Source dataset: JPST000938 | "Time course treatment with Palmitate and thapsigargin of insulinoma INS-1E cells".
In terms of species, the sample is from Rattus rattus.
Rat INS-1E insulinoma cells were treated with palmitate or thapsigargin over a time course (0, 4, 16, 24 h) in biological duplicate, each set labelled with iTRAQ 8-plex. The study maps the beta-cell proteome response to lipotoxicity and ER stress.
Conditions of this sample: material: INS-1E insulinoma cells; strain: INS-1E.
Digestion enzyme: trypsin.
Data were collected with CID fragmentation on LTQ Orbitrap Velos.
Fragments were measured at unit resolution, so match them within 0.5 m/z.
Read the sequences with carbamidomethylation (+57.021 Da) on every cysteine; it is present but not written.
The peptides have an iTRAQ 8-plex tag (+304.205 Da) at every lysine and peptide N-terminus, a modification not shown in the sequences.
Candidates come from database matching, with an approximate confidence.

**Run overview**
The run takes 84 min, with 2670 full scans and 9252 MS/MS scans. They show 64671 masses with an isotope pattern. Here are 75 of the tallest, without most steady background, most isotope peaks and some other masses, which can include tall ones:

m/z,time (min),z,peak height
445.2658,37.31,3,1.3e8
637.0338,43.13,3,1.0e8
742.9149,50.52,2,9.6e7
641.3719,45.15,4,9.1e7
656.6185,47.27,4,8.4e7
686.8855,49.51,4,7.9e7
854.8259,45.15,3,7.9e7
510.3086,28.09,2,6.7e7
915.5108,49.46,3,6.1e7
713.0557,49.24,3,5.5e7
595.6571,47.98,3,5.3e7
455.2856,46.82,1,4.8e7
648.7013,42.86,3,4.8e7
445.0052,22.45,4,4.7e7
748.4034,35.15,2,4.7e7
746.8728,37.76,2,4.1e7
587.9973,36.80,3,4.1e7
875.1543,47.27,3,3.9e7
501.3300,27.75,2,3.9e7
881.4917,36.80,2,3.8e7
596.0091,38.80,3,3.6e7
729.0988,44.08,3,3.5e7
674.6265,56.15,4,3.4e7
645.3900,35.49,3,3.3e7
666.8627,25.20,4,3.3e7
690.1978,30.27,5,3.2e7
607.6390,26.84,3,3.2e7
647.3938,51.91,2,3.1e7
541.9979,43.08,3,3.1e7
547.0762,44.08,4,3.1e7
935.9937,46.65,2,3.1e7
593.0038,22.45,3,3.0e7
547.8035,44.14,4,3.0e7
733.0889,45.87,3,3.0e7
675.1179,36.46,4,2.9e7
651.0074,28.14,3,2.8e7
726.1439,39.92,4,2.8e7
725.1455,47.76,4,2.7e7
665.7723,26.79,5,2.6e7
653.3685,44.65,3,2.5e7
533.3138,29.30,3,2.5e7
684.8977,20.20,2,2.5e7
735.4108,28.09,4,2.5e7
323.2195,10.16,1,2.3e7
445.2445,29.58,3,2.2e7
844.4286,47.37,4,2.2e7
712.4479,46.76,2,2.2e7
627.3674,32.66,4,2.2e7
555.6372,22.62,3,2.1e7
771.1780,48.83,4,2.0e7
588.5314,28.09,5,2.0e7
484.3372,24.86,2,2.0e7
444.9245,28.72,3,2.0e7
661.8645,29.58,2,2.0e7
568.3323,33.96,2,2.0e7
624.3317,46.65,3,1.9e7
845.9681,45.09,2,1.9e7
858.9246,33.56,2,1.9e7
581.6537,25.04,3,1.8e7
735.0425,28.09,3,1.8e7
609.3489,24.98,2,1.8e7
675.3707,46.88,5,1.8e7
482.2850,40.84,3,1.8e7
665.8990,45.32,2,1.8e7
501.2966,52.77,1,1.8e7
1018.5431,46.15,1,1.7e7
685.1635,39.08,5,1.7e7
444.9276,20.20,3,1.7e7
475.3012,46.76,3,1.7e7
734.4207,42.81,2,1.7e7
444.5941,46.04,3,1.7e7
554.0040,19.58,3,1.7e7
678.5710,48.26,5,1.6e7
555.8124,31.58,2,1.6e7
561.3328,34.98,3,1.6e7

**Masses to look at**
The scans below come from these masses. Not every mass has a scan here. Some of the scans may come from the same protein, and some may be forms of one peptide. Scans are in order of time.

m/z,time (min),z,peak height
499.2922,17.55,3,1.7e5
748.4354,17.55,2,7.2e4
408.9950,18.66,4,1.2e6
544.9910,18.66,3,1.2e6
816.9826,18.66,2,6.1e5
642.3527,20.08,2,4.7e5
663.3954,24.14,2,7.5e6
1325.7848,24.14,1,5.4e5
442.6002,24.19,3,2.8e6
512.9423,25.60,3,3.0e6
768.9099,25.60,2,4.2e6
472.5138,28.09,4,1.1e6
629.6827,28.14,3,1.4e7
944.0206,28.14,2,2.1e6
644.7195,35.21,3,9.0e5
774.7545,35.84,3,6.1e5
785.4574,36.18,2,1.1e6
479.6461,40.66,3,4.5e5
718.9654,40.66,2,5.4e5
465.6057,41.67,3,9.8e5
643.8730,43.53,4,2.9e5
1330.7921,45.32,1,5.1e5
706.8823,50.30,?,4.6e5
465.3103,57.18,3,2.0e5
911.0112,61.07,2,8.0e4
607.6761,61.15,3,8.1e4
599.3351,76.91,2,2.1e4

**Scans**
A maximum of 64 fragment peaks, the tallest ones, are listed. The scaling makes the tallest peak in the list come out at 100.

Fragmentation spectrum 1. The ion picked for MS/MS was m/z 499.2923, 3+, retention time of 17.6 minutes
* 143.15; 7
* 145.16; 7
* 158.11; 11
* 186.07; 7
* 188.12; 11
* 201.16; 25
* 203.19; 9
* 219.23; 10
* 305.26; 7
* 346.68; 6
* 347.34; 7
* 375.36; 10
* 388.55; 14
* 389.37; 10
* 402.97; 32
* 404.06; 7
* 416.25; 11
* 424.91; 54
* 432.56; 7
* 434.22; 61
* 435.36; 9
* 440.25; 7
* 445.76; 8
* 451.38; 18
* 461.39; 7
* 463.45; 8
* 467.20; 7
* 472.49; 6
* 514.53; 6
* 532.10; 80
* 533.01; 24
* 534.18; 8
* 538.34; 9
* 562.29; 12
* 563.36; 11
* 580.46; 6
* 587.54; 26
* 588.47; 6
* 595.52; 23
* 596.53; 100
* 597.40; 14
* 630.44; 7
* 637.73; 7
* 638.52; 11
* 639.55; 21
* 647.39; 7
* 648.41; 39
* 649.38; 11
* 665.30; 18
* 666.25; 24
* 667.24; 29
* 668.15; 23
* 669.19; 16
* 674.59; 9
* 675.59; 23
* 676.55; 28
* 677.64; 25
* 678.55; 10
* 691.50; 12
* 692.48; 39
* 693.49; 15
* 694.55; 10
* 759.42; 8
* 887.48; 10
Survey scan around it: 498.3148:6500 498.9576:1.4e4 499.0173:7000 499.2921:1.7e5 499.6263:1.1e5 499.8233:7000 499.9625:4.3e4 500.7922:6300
Interpretation: EVDRPGSK
Conf.: confident
Protein: Large ribosomal subunit protein uL3 (Rpl3, P21531, Rattus norvegicus)
Fragment matches: {"y1": 451.38, "y2": 538.34, "y3": 595.52, "y4": 692.48, "y4 2+": 346.68, "y5 2+": 424.91, "y7 2+": 532.10, "b1": 434.22, "b3": 648.41, "b4 2+": 402.97, "b3-H2O": 630.44, "b7-H2O 2+": 514.53, "b1 isotope": 435.36, "b3 isotope": 649.38, "y4 isotope": 693.49}

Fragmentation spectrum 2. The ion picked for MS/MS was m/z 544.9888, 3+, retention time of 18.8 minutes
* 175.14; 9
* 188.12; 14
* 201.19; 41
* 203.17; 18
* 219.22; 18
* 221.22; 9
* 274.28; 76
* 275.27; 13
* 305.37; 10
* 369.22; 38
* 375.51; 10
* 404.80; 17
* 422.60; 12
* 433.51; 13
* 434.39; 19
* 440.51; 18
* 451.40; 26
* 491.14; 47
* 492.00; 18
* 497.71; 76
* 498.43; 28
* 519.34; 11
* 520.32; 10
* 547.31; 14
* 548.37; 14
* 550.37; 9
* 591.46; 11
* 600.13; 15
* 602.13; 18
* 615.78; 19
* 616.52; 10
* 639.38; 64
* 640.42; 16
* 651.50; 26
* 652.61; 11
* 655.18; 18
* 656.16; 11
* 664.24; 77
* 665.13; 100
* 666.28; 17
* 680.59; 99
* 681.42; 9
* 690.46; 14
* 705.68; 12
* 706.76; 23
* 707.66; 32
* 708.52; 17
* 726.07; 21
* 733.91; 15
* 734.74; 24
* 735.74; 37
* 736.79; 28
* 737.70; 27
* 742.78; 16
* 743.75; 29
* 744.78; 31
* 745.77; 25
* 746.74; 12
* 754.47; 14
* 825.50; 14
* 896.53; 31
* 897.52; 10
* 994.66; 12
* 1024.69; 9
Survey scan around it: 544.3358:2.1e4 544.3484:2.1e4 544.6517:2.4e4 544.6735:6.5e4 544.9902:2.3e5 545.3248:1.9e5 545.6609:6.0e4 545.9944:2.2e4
Interpretation: KAADVHEVR
Conf.: confident
Protein: Pyruvate kinase PKM (Pkm, P11980, Rattus norvegicus)
Fragment matches: {"y1": 175.14, "y2": 274.28, "y5": 639.38, "y6": 754.47, "y7": 825.50, "y8": 896.53, "b4": 994.66, "b4 2+": 497.71, "b5 2+": 547.31, "b7 2+": 680.59, "b3 2+ or y8-NH3 2+": 440.51, "y5 isotope": 640.42, "y8 isotope": 897.52}

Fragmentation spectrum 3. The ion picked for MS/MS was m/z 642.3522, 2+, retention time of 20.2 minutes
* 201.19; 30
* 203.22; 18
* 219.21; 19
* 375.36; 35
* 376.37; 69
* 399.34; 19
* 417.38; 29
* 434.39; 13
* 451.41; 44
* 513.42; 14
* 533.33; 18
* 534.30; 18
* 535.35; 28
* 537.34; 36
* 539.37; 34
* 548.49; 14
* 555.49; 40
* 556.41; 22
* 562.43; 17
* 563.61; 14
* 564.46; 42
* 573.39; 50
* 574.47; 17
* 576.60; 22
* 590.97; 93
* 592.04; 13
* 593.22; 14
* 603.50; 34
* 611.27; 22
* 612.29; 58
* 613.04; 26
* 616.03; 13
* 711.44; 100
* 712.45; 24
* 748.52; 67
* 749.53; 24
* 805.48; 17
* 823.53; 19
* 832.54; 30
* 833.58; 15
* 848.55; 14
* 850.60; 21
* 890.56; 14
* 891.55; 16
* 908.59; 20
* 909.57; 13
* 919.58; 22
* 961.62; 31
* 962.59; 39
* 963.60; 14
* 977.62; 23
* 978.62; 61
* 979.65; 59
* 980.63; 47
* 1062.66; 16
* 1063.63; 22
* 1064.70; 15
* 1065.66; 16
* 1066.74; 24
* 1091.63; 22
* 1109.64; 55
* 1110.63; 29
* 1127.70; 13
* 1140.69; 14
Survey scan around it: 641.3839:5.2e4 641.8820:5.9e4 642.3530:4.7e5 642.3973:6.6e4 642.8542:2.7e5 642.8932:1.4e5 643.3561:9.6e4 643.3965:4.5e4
Interpretation: AYGDRIER
Conf.: leaning
Protein: Endoplasmin (Hsp90b1, Q66HD0, Rattus norvegicus), if the peptide is right
Fragment matches: {"y3": 417.38, "y4": 573.39, "y7": 908.59, "b1": 376.37, "b2": 539.37, "b4": 711.44, "b7": 1109.64, "b7 2+": 555.49, "y3-H2O": 399.34, "y7-H2O": 890.56, "y7-NH3": 891.55, "b5-NH3": 850.60, "b6-H2O": 962.59, "b7-H2O": 1091.63, "y4 isotope": 574.47, "b4 isotope": 712.45, "y7 isotope": 909.57, "b7 isotope": 1110.63}

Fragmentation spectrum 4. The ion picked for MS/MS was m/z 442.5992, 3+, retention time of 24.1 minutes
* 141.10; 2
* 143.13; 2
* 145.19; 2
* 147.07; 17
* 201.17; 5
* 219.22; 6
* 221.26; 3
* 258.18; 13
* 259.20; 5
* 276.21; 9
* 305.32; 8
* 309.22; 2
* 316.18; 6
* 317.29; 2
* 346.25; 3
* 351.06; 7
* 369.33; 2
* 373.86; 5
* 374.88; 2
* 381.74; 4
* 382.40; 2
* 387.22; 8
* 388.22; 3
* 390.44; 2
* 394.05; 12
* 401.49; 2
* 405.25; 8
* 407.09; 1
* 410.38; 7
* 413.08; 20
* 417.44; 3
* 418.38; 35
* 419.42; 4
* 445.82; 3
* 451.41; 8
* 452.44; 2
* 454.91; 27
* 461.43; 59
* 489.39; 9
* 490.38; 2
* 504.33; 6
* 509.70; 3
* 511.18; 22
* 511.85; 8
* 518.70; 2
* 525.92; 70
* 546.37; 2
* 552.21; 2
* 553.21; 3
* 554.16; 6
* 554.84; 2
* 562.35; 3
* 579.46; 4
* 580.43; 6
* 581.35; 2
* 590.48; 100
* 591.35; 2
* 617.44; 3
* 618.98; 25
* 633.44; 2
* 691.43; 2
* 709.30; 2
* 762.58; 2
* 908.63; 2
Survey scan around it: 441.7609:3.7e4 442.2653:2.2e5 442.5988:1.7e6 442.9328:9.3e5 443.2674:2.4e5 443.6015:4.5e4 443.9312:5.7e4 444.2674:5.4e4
Interpretation: IAKEEGA
Conf.: confident
Protein: Large ribosomal subunit protein uL3 (Rpl3, P21531, Rattus norvegicus)
Fragment matches: {"y2": 147.07, "y3": 276.21, "y4": 405.25, "y6": 908.63, "y6 2+": 454.91, "b1": 418.38, "b2": 489.39, "b4 2+": 525.92, "b5 2+": 590.48, "b6 2+": 618.98, "y3-H2O": 258.18, "y4-H2O": 387.22, "a1": 390.44, "a2": 461.43, "y4-H2O isotope": 388.22, "b2 isotope": 490.38}

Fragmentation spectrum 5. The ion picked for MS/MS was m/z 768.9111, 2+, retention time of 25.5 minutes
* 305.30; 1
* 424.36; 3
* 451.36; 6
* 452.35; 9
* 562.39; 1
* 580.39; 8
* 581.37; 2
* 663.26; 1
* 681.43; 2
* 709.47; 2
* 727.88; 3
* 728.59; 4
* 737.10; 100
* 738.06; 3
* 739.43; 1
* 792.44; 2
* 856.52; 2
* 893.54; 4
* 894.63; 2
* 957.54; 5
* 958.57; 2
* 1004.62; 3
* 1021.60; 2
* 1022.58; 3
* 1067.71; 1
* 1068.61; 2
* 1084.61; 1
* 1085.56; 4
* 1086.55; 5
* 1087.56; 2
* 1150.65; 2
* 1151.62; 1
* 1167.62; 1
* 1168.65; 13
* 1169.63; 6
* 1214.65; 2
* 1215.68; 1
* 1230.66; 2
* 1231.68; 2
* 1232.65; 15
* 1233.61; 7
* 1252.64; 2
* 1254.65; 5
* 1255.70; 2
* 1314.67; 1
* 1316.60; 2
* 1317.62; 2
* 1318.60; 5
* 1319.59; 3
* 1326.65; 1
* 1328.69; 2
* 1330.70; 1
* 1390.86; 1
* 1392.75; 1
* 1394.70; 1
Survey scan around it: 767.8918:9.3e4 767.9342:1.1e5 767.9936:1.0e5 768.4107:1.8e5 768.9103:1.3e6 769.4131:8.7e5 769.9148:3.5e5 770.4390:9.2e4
Interpretation: FQTM(ox)EEK
Conf.: fairly confident
Protein: Large ribosomal subunit protein uL3 (Rpl3, P21531, Rattus norvegicus)
Fragment matches: {"y1": 451.36, "y3": 709.47, "y6": 1085.56, "b1": 452.35, "b6": 1086.55, "a1": 424.36, "b6 isotope": 1087.56}

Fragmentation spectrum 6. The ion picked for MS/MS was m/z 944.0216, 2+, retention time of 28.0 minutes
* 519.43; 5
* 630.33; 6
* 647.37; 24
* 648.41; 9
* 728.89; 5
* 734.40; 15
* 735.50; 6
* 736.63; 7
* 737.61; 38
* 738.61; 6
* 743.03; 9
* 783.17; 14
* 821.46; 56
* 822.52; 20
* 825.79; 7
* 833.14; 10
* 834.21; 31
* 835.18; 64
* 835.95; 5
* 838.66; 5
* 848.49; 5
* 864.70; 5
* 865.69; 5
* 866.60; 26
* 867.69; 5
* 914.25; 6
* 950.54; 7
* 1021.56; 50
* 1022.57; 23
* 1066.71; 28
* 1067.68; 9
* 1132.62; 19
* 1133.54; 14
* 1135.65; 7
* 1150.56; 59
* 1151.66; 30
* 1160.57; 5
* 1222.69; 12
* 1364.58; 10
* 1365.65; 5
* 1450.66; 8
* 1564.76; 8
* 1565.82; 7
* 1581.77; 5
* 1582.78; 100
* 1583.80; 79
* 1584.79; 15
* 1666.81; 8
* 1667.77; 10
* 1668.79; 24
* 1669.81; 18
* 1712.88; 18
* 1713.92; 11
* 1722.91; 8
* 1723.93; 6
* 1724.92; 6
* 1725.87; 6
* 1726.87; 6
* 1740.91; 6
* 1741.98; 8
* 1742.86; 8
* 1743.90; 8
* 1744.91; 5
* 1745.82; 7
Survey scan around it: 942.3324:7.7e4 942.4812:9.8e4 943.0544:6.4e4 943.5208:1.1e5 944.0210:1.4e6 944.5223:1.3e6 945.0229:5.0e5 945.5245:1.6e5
Interpretation: KEAESSPFVER
Conf.: confident
Protein: Endoplasmin (Hsp90b1, Q66HD0, Rattus norvegicus)
Fragment matches: {"y5": 647.37, "y6": 734.40, "y7": 821.46, "y8": 950.54, "y9": 1021.56, "y10": 1150.56, "b1": 737.61, "b2": 866.60, "b4": 1066.71, "b8 2+": 743.03, "b10": 1712.88, "y5-NH3": 630.33, "y10-H2O": 1132.62, "b2-H2O": 848.49, "b5-H2O": 1135.65, "b6-H2O": 1222.69, "a2": 838.66, "y5 isotope": 648.41, "y6 isotope": 735.50, "b1 isotope": 738.61, "y7 isotope": 822.52, "b2 isotope": 867.69, "y9 isotope": 1022.57, "b4 isotope": 1067.68, "y10 isotope": 1151.66, "b10 isotope": 1713.92}

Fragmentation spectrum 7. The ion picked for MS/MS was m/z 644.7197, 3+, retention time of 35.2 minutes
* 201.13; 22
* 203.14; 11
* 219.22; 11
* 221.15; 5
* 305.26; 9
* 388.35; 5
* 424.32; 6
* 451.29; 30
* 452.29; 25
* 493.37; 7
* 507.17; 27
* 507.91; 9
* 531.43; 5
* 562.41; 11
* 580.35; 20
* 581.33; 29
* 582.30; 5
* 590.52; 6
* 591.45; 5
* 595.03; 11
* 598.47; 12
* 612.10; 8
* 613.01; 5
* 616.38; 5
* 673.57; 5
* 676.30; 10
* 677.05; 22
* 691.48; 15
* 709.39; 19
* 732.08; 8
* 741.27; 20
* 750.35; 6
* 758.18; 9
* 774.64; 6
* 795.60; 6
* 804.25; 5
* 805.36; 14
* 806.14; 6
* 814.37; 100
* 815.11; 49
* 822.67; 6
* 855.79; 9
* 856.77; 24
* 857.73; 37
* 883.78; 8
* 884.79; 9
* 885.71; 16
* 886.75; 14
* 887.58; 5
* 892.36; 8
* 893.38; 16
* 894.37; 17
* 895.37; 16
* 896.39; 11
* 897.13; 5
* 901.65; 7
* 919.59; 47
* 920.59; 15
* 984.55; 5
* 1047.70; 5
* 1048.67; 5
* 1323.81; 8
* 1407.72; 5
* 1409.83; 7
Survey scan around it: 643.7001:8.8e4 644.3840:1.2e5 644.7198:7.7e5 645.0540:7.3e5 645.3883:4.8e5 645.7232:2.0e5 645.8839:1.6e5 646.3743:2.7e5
Interpretation: FEKPLEEK
Conf.: confident
Protein: SERPINE1 mRNA-binding protein 1 (Serbp1, Q6AXS5, Rattus norvegicus)
Fragment matches: {"y1": 451.29, "y2": 580.35, "y3": 709.39, "y4": 822.67, "y5": 919.59, "y6 2+": 676.30, "b2": 581.33, "b3 2+": 507.17, "b6 2+": 677.05, "y2-H2O": 562.41, "y3-H2O": 691.48, "y7-H2O 2+": 732.08, "a1": 424.32, "y7 2+ or b7 2+": 741.27, "b2 isotope": 582.30, "y5 isotope": 920.59}

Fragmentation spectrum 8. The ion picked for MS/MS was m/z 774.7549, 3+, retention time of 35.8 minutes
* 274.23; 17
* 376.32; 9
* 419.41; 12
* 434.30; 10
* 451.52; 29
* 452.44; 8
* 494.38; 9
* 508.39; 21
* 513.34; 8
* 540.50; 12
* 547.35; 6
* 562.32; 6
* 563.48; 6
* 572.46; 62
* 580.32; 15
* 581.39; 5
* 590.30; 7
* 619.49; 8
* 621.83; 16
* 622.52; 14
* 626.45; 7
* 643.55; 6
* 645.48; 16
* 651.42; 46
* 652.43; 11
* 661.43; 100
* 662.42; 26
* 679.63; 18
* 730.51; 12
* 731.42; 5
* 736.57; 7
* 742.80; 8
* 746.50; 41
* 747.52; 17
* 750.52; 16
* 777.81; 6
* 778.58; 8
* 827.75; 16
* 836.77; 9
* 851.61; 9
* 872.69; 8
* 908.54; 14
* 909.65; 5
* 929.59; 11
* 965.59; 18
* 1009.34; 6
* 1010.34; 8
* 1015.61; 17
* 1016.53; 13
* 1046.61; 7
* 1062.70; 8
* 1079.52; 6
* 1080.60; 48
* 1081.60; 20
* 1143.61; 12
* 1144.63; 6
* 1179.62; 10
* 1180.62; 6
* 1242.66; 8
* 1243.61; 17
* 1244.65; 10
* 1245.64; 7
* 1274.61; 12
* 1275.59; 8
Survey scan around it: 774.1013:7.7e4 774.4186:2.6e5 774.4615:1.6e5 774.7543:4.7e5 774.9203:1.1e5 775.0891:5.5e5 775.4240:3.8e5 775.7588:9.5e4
Interpretation: AHLM(ox)EIQVN(deam)GGTVAEK
Conf.: fairly confident
Protein: Large ribosomal subunit protein uL3 (Rpl3, P21531, Rattus norvegicus)
Fragment matches: {"y2": 580.32, "y3": 651.42, "y4": 750.52, "y5": 851.61, "y6": 908.54, "y7": 965.59, "y8": 1080.60, "y9": 1179.62, "y9 2+": 590.30, "b1": 376.32, "b2": 513.34, "b3": 626.45, "b6": 1015.61, "b6 2+": 508.39, "b7": 1143.61, "b7 2+": 572.46, "b8": 1242.66, "b8 2+": 621.83, "b9 2+": 679.63, "b11 2+": 736.57, "b13 2+": 836.77, "y1-NH3": 434.30, "y2-H2O": 562.32, "y10-H2O 2+": 645.48, "y3 isotope": 652.43, "y6 isotope": 909.65, "b6 isotope": 1016.53, "y8 isotope": 1081.60, "b7 isotope": 1144.63, "y9 isotope": 1180.62}

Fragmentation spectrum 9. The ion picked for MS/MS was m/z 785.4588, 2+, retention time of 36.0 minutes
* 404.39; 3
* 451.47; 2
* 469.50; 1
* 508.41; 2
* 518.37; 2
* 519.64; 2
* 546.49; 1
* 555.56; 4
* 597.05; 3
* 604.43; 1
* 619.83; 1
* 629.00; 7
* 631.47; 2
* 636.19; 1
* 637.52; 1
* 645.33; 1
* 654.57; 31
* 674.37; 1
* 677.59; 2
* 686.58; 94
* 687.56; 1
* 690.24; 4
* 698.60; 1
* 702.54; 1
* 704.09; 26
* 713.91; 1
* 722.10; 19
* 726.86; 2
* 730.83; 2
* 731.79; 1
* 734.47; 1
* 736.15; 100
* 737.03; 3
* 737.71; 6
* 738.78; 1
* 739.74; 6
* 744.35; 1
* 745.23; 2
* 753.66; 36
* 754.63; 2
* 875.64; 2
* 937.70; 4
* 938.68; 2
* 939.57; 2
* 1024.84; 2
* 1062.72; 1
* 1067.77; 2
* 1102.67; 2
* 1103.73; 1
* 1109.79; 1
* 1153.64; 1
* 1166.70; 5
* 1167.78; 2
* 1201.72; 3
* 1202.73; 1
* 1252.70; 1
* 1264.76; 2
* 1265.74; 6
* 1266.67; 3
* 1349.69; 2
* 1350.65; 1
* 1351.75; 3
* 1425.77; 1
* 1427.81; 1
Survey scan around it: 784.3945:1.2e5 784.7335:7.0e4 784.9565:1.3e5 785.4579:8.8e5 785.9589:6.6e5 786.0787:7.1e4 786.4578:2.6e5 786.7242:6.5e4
Interpretation: VNLAM(ox)NVGK
Conf.: fairly confident
Protein: Pyruvate kinase PKM (Pkm, P11980, Rattus norvegicus)
Fragment matches: {"y1": 451.47, "y8": 1166.70, "b1": 404.39, "b2": 518.37, "y8 isotope": 1167.78}

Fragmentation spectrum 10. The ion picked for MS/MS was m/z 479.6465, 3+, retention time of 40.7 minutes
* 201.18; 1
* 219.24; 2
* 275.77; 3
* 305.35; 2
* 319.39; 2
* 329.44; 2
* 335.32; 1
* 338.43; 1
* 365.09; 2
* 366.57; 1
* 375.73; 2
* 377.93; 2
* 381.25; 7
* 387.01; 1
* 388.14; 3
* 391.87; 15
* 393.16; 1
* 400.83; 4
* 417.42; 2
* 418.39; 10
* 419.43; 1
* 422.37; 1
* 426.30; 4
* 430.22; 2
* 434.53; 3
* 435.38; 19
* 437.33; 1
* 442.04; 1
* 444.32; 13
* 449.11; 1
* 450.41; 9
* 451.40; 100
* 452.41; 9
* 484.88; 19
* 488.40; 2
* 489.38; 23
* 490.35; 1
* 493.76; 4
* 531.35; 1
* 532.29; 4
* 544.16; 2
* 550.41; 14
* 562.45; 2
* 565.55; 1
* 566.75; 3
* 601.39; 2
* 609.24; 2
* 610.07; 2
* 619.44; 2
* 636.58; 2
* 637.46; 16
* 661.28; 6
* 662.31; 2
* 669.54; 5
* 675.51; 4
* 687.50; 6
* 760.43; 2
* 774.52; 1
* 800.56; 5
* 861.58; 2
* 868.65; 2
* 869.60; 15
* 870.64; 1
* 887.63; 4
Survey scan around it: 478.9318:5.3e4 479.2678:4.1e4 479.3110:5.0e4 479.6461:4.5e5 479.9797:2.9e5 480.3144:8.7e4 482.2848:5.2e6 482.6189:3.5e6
Interpretation: LAPTLSVK
Conf.: confident
Protein: Transaldolase (Taldo1, Q9EQS0, Rattus norvegicus)
Fragment matches: {"y1": 451.40, "y2": 550.41, "y2 2+": 275.77, "y3": 637.46, "y4 2+": 375.73, "y5 2+": 426.30, "b1": 418.39, "b2": 489.38, "b4": 687.50, "b5": 800.56, "b5 2+": 400.83, "b6": 887.63, "b6 2+": 444.32, "y3-H2O": 619.44, "b4-H2O": 669.54, "b5-H2O 2+": 391.87, "b6-H2O": 869.60, "b6-H2O 2+": 435.38, "b7-H2O 2+": 484.88, "b1 isotope": 419.43, "y1 isotope": 452.41, "b2 isotope": 490.35, "b6-H2O isotope": 870.64}

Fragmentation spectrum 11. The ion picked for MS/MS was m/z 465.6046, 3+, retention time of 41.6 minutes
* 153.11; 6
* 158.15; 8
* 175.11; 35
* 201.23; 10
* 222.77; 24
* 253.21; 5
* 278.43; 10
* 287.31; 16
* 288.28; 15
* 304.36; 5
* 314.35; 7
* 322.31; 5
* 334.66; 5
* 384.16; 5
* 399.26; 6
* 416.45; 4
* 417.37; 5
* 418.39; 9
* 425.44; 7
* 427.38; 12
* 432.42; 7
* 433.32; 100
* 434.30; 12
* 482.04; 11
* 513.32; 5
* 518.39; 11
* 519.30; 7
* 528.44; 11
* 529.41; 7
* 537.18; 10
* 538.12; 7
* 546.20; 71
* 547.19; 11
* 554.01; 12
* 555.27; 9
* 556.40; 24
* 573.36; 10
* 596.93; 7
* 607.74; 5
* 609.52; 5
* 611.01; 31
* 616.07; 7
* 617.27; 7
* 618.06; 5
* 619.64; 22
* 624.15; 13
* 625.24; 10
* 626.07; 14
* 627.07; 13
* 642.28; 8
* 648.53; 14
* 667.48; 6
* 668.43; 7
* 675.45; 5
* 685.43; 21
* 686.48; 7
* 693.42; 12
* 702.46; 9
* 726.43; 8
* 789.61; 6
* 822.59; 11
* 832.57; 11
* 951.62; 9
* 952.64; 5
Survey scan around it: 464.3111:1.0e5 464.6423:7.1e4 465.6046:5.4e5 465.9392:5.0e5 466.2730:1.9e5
Interpretation: QLFEELRR
Conf.: confident
Protein: a variant or close relative of Pyruvate kinase PKM (Pkm, P11980, Rattus norvegicus)
Fragment matches: {"y1": 175.11, "y3 2+": 222.77, "y4": 573.36, "y4 2+": 287.31, "y5": 702.46, "y6 2+": 425.44, "y7 2+": 482.04, "b1": 433.32, "b2": 546.20, "b3": 693.42, "b4": 822.59, "b5": 951.62, "b7 2+": 611.01, "y1-NH3": 158.15, "y3-NH3": 427.38, "b2-H2O": 528.44, "b3-H2O": 675.45, "a2": 518.39, "b1 isotope": 434.30, "b2 isotope": 547.19, "b5 isotope": 952.64}

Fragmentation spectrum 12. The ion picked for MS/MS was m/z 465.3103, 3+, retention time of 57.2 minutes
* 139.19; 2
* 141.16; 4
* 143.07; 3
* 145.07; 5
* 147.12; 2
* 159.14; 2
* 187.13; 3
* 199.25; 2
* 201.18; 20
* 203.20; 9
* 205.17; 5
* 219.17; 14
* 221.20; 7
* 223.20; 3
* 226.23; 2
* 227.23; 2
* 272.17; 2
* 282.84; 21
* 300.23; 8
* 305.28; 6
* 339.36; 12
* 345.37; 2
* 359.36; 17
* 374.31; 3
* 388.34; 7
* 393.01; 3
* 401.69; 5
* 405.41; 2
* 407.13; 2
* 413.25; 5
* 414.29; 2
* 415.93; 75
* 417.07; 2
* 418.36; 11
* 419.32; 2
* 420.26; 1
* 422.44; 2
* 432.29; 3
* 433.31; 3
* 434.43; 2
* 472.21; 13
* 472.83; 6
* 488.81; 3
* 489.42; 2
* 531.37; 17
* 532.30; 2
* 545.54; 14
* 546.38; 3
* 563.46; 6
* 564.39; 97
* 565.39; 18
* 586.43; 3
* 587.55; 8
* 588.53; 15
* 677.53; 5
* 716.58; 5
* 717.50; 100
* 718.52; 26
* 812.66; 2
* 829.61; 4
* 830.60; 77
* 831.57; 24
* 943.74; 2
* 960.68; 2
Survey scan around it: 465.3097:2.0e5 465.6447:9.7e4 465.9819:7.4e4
Interpretation: LLGELLK
Conf.: tentative
Next best: IIGELLK - tentative
The I/L forms fit the peaks equally well.
Protein: Transaldolase (Taldo1, Q9EQS0, Rattus norvegicus) (or a close relative)
Fragment matches (top candidate): {"y2": 564.39, "y2 2+": 282.84, "y3": 677.53, "y3 2+": 339.36, "y5 2+": 432.29, "y6 2+": 488.81, "b1": 418.36, "b2": 531.37, "b3": 588.53, "b4": 717.50, "b4 2+": 359.36, "b5": 830.60, "b5 2+": 415.93, "b6": 943.74, "b6 2+": 472.21, "b1 isotope": 419.32, "b2 isotope": 532.30, "y2 isotope": 565.39, "b4 isotope": 718.52, "b5 isotope": 831.57}

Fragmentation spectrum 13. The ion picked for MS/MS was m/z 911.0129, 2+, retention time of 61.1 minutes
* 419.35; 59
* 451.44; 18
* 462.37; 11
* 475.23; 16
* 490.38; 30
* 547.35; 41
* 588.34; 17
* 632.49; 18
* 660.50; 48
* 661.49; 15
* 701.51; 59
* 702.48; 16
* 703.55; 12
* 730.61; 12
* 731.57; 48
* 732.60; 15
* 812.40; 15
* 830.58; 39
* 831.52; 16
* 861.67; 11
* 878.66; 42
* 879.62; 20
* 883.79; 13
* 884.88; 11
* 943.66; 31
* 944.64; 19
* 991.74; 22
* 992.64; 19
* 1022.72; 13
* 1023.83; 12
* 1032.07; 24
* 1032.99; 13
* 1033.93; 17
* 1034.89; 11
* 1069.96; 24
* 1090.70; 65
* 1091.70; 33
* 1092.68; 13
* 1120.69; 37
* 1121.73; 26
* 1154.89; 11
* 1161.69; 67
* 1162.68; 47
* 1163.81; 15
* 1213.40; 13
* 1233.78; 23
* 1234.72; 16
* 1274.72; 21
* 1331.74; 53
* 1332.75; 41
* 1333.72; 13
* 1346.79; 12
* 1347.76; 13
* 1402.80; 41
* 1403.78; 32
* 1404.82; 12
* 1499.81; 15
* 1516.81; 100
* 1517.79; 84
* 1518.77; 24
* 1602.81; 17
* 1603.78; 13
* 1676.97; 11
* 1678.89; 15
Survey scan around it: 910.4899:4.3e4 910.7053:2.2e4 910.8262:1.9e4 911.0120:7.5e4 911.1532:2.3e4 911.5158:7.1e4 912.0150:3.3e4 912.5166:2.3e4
Interpretation: NAGLAFIELINEGR
Conf.: confident
Protein: Neurobeachin (Nbea, A0A8I6AP41, Rattus norvegicus)
Fragment matches: {"y4": 475.23, "y5": 588.34, "y6": 701.51, "y7": 830.58, "y8": 943.66, "y9": 1090.70, "y10": 1161.69, "y11": 1274.72, "y12": 1331.74, "y13": 1402.80, "b1": 419.35, "b2": 490.38, "b3": 547.35, "b4": 660.50, "b5": 731.57, "b6": 878.66, "b7": 991.74, "b8": 1120.69, "b9": 1233.78, "b10": 1346.79, "b6-NH3": 861.67, "a2": 462.37, "a4": 632.49, "b4 isotope": 661.49, "y6 isotope": 702.48, "b5 isotope": 732.60, "y7 isotope": 831.52, "b6 isotope": 879.62, "y8 isotope": 944.64, "y9 isotope": 1091.70, "b8 isotope": 1121.73, "y10 isotope": 1162.68, "b9 isotope": 1234.72, "y12 isotope": 1332.75, "y13 isotope": 1403.78}

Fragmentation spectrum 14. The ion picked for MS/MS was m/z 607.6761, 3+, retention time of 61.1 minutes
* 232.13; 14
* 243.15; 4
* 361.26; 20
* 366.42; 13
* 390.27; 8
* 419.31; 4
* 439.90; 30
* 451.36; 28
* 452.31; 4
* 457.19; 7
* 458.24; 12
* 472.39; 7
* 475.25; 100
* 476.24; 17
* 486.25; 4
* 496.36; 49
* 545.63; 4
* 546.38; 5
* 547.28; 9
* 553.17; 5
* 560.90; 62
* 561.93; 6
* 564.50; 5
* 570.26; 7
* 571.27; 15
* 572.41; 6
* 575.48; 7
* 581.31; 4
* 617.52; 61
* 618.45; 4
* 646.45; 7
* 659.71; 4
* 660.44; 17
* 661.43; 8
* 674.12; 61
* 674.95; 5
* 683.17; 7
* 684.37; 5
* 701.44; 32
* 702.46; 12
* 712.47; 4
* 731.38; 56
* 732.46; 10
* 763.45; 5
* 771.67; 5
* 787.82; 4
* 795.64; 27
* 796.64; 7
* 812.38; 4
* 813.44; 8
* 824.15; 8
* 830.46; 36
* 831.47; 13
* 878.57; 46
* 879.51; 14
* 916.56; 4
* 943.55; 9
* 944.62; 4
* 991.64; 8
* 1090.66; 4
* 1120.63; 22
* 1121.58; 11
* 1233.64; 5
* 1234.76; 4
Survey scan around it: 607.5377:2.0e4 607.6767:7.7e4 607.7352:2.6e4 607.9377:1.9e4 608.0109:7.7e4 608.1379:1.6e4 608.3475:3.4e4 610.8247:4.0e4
Same neutral mass as scan 13, in a different charge state and at about the same time. Shared peaks include scan 13's b7, b8, b9, y4, y6, y7, y8 and y9.
Interpretation: NAGLAFIELINEGR
Conf.: confident
Protein: Neurobeachin (Nbea, A0A8I6AP41, Rattus norvegicus)
Fragment matches: {"y2": 232.13, "y3": 361.26, "y4": 475.25, "y6": 701.44, "y7": 830.46, "y8": 943.55, "y9": 1090.66, "y10 2+": 581.31, "b1": 419.31, "b3": 547.28, "b4": 660.44, "b5 2+": 366.42, "b6": 878.57, "b6 2+": 439.90, "b7": 991.64, "b7 2+": 496.36, "b8": 1120.63, "b8 2+": 560.90, "b9": 1233.64, "b9 2+": 617.52, "b10 2+": 674.12, "b12 2+": 795.64, "b13 2+": 824.15, "y4-H2O": 457.19, "y4-NH3": 458.24, "y5-H2O": 570.26, "y5-NH3": 571.27, "y7-NH3": 813.44, "b5 or b11 2+": 731.38, "y4 isotope": 476.24, "b4 isotope": 661.43, "y6 isotope": 702.46, "y7 isotope": 831.47, "b6 isotope": 879.51, "y8 isotope": 944.62, "b8 isotope": 1121.58, "b9 isotope": 1234.76}

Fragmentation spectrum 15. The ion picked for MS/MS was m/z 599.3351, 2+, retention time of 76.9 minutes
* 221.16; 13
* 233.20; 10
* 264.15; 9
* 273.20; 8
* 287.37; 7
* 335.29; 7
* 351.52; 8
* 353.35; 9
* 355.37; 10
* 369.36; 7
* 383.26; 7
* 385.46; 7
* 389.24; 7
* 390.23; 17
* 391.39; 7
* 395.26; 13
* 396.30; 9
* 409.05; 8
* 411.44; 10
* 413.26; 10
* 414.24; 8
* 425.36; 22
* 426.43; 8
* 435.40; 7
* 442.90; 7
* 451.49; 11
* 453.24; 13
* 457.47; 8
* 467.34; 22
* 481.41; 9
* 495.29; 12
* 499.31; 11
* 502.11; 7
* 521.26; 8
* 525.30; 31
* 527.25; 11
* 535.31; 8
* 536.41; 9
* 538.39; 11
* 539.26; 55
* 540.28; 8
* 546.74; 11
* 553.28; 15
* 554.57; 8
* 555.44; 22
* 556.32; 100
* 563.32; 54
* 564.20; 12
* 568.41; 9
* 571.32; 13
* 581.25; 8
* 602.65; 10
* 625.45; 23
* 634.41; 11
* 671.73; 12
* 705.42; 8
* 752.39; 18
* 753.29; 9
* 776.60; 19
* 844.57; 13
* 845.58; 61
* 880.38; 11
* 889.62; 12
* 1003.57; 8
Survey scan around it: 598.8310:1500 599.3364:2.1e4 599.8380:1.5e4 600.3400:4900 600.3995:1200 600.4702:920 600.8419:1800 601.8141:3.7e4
Interpretation: none found

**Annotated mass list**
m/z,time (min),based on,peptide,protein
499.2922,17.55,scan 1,EVDRPGSK,Rpl3
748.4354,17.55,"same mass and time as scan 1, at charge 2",EVDRPGSK,Rpl3
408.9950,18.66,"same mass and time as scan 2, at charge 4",KAADVHEVR,Pkm
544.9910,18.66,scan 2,KAADVHEVR,Pkm
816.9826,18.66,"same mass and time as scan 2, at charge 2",KAADVHEVR,Pkm
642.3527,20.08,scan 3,AYGDRIER (uncertain),"Hsp90b1, if the peptide is right"
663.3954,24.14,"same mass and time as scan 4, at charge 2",IAKEEGA,Rpl3
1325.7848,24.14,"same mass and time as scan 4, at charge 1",IAKEEGA,Rpl3
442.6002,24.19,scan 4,IAKEEGA,Rpl3
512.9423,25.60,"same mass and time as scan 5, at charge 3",FQTM(ox)EEK,Rpl3
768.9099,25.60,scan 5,FQTM(ox)EEK,Rpl3
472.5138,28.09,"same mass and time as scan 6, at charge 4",KEAESSPFVER,Hsp90b1
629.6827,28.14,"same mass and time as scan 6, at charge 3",KEAESSPFVER,Hsp90b1
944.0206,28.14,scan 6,KEAESSPFVER,Hsp90b1
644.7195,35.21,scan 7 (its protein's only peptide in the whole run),FEKPLEEK,Serbp1 (rests on one peptide)
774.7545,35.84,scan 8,AHLM(ox)EIQVN(deam)GGTVAEK,Rpl3
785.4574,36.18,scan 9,VNLAM(ox)NVGK,Pkm
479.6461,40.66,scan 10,LAPTLSVK,Taldo1
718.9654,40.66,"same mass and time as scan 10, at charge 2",LAPTLSVK,Taldo1
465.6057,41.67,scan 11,QLFEELRR,a variant or close relative of Pkm
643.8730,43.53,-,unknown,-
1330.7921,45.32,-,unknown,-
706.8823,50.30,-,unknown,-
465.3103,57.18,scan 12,LLGELLK (I or L uncertain),Taldo1 (or a close relative)
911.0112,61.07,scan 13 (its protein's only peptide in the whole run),NAGLAFIELINEGR,Nbea (rests on one peptide)
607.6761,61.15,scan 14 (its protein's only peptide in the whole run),NAGLAFIELINEGR,Nbea (rests on one peptide)
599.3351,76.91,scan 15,unknown,-

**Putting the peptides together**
- Scans 1, 4, 5 and 8: 4 peptides of Large ribosomal subunit protein uL3 (Rpl3, P21531, Rattus norvegicus). These scans cover residues 59-66, 178-193, 379-385 and 397-403 of its 403 residues.
- Scans 2, 9 and 11: 3 peptides of Pyruvate kinase PKM (Pkm, P11980, Rattus norvegicus) or of its close relatives.
- Scans 10 and 12: 2 peptides of Transaldolase (Taldo1, Q9EQS0, Rattus norvegicus). These scans cover residues 259-265 and 270-277 of its 337 residues. 1 of the peptides could also come from a close relative.